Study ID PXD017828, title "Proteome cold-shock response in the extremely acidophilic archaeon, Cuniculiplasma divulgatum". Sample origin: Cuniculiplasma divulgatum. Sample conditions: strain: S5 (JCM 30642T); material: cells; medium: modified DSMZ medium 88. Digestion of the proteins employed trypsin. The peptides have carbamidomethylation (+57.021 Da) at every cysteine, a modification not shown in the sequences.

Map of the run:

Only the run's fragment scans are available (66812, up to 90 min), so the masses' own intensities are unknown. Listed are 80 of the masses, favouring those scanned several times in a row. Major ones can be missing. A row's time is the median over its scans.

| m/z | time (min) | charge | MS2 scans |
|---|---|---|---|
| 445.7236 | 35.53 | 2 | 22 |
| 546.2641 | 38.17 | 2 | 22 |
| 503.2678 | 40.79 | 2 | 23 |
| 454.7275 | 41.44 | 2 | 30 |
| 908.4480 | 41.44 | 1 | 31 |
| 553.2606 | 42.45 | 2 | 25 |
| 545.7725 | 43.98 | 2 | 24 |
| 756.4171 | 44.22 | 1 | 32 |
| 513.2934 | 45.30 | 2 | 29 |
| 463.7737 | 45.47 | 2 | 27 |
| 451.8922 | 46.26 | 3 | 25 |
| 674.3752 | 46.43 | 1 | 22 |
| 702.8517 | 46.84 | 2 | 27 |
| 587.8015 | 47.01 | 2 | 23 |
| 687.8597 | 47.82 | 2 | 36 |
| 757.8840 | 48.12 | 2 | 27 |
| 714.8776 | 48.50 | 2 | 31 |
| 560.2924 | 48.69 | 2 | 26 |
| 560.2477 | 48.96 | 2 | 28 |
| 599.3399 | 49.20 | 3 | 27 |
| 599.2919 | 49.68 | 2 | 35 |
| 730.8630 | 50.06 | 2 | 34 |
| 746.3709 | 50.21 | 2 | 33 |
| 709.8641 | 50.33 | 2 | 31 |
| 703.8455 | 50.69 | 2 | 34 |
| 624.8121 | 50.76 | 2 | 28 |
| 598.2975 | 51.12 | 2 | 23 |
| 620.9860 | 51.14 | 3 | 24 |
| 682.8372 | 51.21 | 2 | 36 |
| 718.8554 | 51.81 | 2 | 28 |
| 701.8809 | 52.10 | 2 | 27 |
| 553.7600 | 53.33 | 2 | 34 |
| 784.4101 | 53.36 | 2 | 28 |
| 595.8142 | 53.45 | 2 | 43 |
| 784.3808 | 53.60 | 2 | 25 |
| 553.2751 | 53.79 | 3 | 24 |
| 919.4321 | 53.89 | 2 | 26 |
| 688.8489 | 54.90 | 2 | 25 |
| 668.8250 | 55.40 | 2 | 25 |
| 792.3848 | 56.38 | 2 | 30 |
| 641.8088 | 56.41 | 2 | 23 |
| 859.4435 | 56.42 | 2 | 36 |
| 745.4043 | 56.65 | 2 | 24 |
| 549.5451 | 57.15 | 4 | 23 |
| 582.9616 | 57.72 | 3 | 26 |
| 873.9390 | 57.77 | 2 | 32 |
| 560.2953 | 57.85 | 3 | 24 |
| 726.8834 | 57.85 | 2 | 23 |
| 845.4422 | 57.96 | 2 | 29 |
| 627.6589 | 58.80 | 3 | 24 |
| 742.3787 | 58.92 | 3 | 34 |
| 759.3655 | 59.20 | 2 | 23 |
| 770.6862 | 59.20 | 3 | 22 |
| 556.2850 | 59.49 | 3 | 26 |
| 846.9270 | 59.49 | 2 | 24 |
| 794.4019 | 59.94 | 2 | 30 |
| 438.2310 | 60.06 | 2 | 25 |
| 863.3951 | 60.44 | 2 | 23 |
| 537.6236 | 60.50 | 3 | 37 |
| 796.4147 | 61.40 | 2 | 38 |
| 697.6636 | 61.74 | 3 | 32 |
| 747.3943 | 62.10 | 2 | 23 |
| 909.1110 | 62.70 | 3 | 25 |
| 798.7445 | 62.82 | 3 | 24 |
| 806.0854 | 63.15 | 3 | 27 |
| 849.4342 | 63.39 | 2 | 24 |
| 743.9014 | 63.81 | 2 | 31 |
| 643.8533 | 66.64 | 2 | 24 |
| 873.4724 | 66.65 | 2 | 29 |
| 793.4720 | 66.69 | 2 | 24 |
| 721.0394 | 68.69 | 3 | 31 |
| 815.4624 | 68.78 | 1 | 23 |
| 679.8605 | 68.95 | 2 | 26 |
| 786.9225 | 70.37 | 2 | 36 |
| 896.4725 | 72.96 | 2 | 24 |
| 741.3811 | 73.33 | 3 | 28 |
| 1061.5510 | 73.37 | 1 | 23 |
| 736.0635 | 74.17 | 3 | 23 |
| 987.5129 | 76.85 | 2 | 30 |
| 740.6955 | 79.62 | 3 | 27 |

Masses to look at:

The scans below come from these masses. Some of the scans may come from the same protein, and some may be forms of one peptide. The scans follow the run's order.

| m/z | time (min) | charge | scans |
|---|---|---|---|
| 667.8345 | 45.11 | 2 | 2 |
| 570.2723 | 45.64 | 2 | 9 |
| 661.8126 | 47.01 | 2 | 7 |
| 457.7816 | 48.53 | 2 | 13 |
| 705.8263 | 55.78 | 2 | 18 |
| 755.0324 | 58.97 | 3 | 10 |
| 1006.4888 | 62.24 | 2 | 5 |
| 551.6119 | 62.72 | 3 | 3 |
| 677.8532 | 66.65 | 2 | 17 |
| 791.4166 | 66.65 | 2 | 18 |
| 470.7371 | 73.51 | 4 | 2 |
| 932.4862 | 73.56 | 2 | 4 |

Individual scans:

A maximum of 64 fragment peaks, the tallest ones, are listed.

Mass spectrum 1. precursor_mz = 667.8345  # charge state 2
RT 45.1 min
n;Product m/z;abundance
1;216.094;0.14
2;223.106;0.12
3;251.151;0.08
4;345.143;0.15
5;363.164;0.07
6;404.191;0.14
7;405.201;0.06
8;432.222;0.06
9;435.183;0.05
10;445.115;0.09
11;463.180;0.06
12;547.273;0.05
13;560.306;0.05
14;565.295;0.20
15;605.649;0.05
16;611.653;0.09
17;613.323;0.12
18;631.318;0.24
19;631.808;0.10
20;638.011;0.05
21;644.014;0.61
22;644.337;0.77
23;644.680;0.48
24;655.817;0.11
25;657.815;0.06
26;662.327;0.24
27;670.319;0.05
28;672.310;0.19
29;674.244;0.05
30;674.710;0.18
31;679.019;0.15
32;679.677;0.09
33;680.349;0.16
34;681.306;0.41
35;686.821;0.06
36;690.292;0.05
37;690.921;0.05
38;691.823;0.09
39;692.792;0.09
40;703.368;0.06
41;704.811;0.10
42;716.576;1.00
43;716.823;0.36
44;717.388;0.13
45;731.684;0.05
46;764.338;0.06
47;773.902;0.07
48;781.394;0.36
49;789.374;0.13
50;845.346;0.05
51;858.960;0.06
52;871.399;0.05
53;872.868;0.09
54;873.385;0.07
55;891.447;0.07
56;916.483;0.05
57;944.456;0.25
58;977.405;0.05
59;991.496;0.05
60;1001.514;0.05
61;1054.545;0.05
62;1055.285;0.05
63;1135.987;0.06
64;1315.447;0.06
Candidate: NTKSEIMELNR, probability 0.90
Identified fragments:
- 216.09: b2
- 560.31: y9++
- 662.33: y5
- 991.50: y8

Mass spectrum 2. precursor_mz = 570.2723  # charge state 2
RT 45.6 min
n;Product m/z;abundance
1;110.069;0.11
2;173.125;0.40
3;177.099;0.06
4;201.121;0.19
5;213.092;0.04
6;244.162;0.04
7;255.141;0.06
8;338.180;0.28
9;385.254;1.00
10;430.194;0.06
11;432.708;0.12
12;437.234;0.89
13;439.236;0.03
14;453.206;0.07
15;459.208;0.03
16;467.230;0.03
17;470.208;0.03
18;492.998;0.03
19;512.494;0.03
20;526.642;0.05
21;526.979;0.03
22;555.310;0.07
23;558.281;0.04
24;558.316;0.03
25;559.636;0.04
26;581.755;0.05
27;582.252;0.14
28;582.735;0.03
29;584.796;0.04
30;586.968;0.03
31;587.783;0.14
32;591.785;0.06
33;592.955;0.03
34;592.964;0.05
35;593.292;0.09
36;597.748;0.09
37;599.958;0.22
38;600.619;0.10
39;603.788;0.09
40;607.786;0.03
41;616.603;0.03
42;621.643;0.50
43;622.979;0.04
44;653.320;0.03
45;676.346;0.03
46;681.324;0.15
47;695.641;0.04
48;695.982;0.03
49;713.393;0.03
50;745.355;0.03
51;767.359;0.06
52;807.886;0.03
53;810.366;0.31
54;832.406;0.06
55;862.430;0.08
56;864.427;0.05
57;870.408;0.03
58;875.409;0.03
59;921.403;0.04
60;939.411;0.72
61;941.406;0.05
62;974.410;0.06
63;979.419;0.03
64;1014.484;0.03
Candidate: not identified

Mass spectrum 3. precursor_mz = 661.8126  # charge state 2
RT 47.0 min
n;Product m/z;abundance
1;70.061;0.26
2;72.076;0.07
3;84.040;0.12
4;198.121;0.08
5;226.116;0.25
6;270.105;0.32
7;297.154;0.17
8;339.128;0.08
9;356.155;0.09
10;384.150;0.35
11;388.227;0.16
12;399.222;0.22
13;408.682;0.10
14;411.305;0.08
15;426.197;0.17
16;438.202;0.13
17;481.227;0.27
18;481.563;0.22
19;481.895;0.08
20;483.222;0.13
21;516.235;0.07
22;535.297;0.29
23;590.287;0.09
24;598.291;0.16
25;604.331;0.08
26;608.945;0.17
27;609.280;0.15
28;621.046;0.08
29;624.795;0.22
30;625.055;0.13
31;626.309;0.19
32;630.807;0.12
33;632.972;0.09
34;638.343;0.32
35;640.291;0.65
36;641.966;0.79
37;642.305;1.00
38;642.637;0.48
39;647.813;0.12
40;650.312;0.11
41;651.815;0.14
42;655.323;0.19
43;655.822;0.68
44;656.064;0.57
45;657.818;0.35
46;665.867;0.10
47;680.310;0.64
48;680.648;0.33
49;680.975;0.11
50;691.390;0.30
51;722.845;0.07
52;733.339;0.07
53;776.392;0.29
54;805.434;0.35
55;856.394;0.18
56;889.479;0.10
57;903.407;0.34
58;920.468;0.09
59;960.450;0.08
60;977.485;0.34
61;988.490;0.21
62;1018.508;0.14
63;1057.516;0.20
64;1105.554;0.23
Candidate: no reliable match

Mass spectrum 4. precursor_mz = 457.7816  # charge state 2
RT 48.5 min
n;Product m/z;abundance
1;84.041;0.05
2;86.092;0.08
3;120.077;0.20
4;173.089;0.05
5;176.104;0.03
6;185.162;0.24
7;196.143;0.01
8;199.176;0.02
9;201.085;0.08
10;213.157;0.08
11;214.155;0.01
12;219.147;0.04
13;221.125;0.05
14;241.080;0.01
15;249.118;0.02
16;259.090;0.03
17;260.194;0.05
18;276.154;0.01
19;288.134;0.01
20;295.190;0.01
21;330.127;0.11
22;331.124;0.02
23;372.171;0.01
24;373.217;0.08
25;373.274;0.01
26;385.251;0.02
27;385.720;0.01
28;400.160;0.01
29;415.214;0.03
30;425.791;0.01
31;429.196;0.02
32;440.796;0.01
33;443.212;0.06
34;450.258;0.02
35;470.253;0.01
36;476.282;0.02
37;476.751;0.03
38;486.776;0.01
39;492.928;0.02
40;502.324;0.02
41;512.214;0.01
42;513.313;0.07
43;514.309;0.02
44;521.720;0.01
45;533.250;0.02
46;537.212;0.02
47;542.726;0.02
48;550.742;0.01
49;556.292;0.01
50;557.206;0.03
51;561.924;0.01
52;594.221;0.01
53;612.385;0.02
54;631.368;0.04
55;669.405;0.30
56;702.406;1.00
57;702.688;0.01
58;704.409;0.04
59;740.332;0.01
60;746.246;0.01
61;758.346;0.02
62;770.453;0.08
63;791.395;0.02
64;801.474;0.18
Candidate: LVAEEIIK, probability 0.99
Protein: FeS assembly ATPase SufC (CPM_0640, A0A1N5TSS3)
Identified fragments:
- 185.16: a2
- 213.16: b2
- 260.19: y2
- 330.13: internal AEE
- 429.20: internal VAEE
- 443.21: internal AEEI
- 502.32: y4
- 631.37: y5
- 702.41: y6
- 801.47: y7

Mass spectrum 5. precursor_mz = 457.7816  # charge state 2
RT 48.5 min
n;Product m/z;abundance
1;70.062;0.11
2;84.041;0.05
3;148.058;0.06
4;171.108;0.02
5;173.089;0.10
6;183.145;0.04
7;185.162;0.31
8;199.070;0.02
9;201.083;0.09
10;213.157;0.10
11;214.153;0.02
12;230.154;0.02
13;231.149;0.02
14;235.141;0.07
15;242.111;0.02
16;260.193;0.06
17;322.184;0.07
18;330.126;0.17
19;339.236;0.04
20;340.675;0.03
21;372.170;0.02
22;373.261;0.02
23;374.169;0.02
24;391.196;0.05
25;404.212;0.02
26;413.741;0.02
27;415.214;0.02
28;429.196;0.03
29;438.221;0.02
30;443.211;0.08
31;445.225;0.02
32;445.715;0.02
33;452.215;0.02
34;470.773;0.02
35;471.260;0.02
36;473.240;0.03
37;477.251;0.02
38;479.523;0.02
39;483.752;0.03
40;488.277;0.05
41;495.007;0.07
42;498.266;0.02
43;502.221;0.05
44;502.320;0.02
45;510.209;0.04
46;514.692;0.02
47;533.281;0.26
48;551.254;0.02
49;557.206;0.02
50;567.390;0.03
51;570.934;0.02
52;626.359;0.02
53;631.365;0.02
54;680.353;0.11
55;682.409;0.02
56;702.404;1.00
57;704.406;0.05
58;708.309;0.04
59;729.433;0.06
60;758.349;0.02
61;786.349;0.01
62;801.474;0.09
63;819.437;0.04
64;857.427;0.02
Same precursor as scan 4 and at about the same time. The peaks in common include that scan's b2, y2, y4, y5, y6 and y7.
Candidate: LVAEEIIK, probability 0.99
Protein: FeS assembly ATPase SufC (CPM_0640, A0A1N5TSS3)
Identified fragments:
- 185.16: a2
- 213.16: b2
- 260.19: y2
- 330.13: internal AEE
- 429.20: internal VAEE
- 443.21: internal AEEI
- 502.32: y4
- 631.37: y5
- 702.40: y6
- 801.47: y7

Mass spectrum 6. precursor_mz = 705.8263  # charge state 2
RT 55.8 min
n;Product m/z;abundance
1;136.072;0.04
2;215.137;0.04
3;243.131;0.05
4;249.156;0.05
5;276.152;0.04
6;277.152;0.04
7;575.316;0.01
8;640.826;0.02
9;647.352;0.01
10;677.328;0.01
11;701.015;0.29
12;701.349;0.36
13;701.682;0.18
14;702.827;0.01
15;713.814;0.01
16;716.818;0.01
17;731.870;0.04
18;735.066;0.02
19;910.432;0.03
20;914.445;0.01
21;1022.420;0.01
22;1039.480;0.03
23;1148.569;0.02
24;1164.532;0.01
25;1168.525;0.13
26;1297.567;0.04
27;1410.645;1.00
Candidate: IEEEGYDWIKE, probability 0.99
Protein: FeS assembly ATPase SufC (CPM_0640, A0A1N5TSS3)
Identified fragments:
- 215.14: a2
- 243.13: b2
- 276.15: y2
- 575.32: y4
- 910.43: y7
- 1022.42: b8
- 1039.48: y8
- 1168.53: y9
- 1297.57: y10
- 1410.65: precursor

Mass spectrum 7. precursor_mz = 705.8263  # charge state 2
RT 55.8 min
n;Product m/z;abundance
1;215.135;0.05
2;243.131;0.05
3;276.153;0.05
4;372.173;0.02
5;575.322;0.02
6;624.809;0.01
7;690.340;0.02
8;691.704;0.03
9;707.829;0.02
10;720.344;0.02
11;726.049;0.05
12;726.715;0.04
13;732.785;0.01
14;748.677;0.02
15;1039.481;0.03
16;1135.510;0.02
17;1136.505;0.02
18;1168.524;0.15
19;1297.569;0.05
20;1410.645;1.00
Same precursor as scan 6 and at about the same time. The peaks in common include scan 6's b2, y2, y4, y8, y9 and y10.
Candidate: IEEEGYDWIKE, probability 0.99
Protein: FeS assembly ATPase SufC (CPM_0640, A0A1N5TSS3)
Identified fragments:
- 215.14: a2
- 243.13: b2
- 276.15: y2
- 372.17: b3
- 575.32: y4
- 690.34: y5
- 1039.48: y8
- 1135.51: b9
- 1136.51: b9 isotope
- 1168.52: y9
- 1297.57: y10
- 1410.65: precursor

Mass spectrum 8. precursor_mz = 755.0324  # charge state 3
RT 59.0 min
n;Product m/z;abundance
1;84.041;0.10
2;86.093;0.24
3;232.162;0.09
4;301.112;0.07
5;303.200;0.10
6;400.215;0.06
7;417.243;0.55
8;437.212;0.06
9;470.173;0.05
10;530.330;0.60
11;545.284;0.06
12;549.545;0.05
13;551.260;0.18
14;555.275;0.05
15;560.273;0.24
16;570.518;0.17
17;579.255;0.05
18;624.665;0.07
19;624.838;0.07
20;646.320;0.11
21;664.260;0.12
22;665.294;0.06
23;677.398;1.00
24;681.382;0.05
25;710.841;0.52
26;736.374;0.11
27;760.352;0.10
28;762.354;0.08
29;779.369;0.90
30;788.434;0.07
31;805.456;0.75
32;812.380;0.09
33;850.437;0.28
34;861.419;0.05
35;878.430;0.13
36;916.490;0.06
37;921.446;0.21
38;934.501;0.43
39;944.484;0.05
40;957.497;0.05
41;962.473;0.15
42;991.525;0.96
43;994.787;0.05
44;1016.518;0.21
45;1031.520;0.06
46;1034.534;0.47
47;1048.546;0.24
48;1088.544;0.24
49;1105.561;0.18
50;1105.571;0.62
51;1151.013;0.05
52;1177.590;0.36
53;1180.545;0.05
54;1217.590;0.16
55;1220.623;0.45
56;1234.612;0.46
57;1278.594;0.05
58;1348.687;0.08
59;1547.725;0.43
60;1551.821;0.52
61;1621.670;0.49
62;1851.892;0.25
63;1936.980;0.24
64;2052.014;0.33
Candidate: not identified

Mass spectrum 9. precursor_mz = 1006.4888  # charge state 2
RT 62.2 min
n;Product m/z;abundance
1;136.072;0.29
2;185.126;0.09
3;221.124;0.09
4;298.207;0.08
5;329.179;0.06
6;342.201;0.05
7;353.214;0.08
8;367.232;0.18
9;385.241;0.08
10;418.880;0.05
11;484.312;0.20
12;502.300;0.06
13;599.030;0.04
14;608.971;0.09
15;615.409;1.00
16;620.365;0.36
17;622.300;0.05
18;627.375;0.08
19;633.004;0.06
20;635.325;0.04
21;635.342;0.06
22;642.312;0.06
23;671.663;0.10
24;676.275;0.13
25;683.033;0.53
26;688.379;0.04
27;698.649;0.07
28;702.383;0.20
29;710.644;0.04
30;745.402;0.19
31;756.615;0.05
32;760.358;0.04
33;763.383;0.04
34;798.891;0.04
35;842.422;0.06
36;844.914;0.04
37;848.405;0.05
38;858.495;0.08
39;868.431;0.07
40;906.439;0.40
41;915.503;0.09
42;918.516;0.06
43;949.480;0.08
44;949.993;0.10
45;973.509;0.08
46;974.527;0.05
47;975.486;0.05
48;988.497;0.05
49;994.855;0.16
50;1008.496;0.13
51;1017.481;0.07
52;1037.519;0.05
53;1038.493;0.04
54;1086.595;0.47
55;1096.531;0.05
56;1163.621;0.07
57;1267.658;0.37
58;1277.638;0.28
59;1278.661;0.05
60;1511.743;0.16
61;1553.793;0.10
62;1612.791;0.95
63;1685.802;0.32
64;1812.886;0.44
Candidate: unassigned

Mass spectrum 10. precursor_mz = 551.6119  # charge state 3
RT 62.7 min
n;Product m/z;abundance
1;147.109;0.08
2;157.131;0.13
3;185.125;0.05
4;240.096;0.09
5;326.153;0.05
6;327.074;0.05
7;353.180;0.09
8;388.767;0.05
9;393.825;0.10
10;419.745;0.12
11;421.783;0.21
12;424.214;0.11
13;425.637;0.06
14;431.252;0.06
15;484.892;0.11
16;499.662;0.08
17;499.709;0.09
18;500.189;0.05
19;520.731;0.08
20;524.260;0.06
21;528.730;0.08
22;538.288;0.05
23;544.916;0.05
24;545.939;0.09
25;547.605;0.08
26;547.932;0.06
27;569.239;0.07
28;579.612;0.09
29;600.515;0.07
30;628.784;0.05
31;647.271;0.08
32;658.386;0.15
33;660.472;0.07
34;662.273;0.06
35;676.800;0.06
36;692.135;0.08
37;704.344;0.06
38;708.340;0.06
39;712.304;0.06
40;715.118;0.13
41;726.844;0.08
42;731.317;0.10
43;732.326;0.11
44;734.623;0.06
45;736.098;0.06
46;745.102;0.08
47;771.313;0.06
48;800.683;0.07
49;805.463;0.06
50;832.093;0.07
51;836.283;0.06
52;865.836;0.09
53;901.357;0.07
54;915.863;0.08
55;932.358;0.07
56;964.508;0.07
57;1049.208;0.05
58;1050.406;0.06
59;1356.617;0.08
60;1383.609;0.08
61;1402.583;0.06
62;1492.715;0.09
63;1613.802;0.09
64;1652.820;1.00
Candidate: not identified

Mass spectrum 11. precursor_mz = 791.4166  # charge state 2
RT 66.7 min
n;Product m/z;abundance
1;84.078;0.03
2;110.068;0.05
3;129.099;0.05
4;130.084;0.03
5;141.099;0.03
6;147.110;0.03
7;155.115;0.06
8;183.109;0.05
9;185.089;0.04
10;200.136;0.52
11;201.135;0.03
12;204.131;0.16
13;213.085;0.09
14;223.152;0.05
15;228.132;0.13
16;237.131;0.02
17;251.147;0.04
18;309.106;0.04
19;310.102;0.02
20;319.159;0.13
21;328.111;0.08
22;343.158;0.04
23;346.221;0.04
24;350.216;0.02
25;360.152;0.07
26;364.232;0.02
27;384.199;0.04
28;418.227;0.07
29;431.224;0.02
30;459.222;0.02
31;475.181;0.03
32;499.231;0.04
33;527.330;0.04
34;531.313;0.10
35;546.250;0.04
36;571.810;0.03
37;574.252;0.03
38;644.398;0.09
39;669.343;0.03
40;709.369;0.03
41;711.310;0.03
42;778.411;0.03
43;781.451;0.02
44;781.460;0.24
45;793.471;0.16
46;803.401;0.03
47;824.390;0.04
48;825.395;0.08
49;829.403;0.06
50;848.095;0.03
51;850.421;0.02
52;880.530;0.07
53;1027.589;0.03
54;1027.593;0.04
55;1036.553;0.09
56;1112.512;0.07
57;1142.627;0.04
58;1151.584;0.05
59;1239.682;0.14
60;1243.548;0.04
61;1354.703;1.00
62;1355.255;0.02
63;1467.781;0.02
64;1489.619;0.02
Candidate: NIDPDFVHILVDGK, probability 0.99
Protein: FeS assembly ATPase SufC (CPM_0640, A0A1N5TSS3)
Identified fragments:
- 130.08: y1-NH3
- 200.14: a2
- 204.13: y2
- 213.09: internal DP
- 228.13: b2
- 319.16: y3
- 328.11: internal DPD
- 343.16: b3
- 350.22: internal VHI
- 360.15: internal PDF
- 364.23: internal HIL
- 418.23: y4
- 459.22: internal PDFV
- 475.18: internal DPDF
- 499.23: internal DFVH
- 531.31: y5
- 571.81: y10++
- 644.40: y6
- 669.34: y12-NH3++
- 709.37: b13-H2O++
- 781.46: y7
- 880.53: y8
- 1027.59: y9
- 1142.63: y10
- 1239.68: y11
- 1354.70: y12
- 1467.78: y13

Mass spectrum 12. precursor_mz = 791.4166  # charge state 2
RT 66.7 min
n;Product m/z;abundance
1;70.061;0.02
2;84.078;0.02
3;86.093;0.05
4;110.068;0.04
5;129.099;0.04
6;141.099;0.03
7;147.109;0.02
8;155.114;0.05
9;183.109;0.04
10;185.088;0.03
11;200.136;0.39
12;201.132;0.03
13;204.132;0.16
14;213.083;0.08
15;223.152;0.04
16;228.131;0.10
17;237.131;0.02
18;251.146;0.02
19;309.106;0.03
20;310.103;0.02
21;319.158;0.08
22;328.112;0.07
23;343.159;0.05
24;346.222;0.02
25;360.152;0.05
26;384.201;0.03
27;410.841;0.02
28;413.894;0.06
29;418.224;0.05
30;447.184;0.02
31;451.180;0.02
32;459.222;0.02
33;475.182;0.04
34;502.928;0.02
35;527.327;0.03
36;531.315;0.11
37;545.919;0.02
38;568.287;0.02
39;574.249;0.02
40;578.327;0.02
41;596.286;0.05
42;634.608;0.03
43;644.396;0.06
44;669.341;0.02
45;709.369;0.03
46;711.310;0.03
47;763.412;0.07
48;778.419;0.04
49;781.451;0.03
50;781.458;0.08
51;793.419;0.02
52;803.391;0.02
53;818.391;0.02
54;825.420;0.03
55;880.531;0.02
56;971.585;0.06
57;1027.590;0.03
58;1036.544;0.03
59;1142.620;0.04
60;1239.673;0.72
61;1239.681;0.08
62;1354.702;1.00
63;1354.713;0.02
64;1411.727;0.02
Same precursor as scan 11 and at about the same time. Recurring here: scan 11's y5, y6, y7, y8, y9, y10, y11 and y12.
Candidate: NIDPDFVHILVDGK, probability 0.99
Protein: FeS assembly ATPase SufC (CPM_0640, A0A1N5TSS3)
Identified fragments:
- 200.14: a2
- 204.13: y2
- 228.13: b2
- 319.16: y3
- 328.11: internal DPD
- 343.16: b3
- 360.15: internal PDF
- 384.20: internal FVH
- 418.22: y4
- 459.22: internal PDFV
- 475.18: internal DPDF
- 531.32: y5
- 644.40: y6
- 669.34: y12-NH3++
- 709.37: b13-H2O++
- 781.46: y7
- 880.53: y8
- 1027.59: y9
- 1142.62: y10
- 1239.67: y11
- 1354.70: y12

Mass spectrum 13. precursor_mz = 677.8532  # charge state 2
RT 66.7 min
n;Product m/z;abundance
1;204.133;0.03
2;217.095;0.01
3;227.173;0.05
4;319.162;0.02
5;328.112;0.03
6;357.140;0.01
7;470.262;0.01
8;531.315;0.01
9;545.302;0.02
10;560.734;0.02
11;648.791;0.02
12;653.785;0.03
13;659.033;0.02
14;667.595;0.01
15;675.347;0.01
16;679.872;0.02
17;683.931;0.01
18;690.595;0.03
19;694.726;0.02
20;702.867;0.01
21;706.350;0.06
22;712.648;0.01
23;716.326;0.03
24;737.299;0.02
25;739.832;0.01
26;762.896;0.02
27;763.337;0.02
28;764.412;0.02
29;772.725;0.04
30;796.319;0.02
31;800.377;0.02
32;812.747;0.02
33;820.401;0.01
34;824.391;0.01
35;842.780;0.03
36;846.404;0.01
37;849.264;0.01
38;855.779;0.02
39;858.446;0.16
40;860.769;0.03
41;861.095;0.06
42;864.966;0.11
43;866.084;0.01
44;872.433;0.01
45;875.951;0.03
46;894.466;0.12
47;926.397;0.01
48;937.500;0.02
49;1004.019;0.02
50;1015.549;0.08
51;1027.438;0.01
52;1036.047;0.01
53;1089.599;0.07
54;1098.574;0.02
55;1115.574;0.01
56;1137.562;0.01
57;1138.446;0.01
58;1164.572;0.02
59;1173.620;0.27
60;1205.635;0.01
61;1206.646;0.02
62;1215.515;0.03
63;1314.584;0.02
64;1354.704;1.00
Candidate: none found

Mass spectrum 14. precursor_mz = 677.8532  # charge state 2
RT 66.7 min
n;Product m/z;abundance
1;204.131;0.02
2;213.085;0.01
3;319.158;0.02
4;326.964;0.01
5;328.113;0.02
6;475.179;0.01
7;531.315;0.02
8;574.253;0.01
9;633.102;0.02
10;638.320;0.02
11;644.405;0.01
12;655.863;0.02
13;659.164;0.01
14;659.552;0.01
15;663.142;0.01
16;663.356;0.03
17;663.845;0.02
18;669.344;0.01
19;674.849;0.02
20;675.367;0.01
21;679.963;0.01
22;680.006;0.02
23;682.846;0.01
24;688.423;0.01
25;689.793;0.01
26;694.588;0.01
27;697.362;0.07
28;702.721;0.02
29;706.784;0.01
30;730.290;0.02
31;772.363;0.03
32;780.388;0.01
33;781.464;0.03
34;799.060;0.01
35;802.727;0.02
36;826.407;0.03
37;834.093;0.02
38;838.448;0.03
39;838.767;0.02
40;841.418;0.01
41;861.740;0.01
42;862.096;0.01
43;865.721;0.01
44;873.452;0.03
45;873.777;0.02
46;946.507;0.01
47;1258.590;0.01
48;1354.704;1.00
Against scan 11, this peptide measures about 227.13 Da lighter. The peaks in common include that scan's y2, y3, y5, y6 and y7.
Candidate: DPDFVHILVDGK, probability 0.85
Protein: FeS assembly ATPase SufC (CPM_0640, A0A1N5TSS3)
Identified fragments:
- 204.13: y2
- 213.09: b2
- 319.16: y3
- 328.11: b3
- 475.18: b4
- 531.32: y5
- 574.25: b5
- 644.41: y6
- 669.34: precursor-NH3++
- 781.46: y7
- 1354.70: precursor

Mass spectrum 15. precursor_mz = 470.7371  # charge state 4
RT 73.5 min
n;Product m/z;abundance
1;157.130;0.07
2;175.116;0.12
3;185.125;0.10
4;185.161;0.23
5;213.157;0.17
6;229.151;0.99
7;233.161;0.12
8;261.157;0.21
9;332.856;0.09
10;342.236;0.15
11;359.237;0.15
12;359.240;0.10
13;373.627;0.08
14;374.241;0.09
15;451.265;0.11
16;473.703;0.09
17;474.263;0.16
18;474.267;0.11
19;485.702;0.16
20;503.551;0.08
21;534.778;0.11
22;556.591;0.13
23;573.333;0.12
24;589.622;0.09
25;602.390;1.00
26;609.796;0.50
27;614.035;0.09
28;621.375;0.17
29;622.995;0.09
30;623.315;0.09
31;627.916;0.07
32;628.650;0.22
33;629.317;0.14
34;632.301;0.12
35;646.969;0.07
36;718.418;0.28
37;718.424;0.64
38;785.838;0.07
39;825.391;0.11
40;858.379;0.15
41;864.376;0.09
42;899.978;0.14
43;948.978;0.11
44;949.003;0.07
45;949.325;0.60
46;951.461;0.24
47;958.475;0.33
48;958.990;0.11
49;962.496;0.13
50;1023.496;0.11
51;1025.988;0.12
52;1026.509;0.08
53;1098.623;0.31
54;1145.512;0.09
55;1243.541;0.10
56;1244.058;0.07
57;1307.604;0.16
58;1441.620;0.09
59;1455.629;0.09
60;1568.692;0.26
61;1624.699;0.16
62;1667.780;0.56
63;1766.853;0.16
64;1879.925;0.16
Candidate: IVVLDEIDSGLDVDALR and a calcium ion in place of two protons (+37.947 Da), position not fixed by the fragments, probability 0.90
Protein: FeS assembly ATPase SufC (CPM_0640, A0A1N5TSS3)
Identified fragments:
- 175.12: y1
- 213.16: b2
- 359.24: y3
- 474.27: y4
- 573.33: y5
- 825.39: y15-H2O++
- 1307.60: b12
- 1455.63: y13
- 1568.69: y14
- 1667.78: y15
- 1766.85: y16
- 1879.93: precursor

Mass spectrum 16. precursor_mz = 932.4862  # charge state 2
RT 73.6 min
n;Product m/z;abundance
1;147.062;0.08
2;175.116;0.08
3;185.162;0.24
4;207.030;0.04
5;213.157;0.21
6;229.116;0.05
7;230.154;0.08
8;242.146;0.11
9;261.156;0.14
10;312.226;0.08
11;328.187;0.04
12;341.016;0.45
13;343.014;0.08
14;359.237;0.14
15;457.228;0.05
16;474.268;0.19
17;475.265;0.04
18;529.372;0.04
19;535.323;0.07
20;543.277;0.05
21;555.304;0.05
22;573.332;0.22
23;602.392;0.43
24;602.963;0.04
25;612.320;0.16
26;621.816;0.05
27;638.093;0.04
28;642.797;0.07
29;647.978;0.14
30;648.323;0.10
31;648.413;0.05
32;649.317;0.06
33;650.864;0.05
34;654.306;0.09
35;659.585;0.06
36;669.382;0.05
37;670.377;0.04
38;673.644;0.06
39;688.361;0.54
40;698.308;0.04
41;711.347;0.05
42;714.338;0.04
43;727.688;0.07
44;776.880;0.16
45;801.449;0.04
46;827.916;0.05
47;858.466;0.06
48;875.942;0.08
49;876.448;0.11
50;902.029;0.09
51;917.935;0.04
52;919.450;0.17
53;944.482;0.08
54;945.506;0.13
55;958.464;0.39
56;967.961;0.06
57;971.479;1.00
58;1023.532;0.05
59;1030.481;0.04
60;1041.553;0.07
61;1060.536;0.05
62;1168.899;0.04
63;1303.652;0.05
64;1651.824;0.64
Relative to scan 15, this peptide measures about 15.96 Da lighter. The peaks in common include that scan's b2, y1, y3, y4 and y5. Moved by the same mass: that scan's y15 to 1651.82.
Candidate: IVVLDEIDSGLDVDALR plus a sodium ion in place of a proton (+21.982 Da), site not determined, probability 0.90
Protein: FeS assembly ATPase SufC (CPM_0640, A0A1N5TSS3)
Identified fragments:
- 175.12: y1
- 185.16: a2
- 213.16: b2
- 312.23: b3
- 328.19: internal VLD
- 359.24: y3
- 457.23: internal VLDE
- 474.27: y4
- 573.33: y5
- 654.31: y12-NH3++
- 669.38: b6
- 688.36: y6
- 776.88: y14++
- 801.45: y7
- 858.47: y8
- 875.94: y16++
- 876.45: y16++ isotope
- 945.51: y9
- 1651.82: y15

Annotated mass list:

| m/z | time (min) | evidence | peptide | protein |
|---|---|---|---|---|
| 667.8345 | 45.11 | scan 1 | NTKSEIMELNR | - |
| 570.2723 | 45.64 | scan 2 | no label | - |
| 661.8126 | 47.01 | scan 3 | no label | - |
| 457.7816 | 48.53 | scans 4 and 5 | LVAEEIIK | FeS assembly ATPase SufC (A0A1N5TSS3) |
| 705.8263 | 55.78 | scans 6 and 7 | IEEEGYDWIKE | FeS assembly ATPase SufC (A0A1N5TSS3) |
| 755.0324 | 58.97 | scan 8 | no label | - |
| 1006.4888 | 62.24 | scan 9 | no label | - |
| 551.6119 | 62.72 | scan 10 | no label | - |
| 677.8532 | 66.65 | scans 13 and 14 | DPDFVHILVDGK | FeS assembly ATPase SufC (A0A1N5TSS3) |
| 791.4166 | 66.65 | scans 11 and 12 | NIDPDFVHILVDGK | FeS assembly ATPase SufC (A0A1N5TSS3) |
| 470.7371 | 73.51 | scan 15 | IVVLDEIDSGLDVDALR + a calcium ion in place of two protons (+37.947 Da) (site open) | FeS assembly ATPase SufC (A0A1N5TSS3) |
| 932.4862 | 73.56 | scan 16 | IVVLDEIDSGLDVDALR and a sodium ion in place of a proton (+21.982 Da), position not fixed by the fragments | FeS assembly ATPase SufC (A0A1N5TSS3) |

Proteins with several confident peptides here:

- Scans 4, 5, 6, 7, 11, 12, 14, 15 and 16: 5 peptides of FeS assembly ATPase SufC (CPM_0640, A0A1N5TSS3). These scans cover residues 165-189, 209-222 and 235-245 of its 245 residues.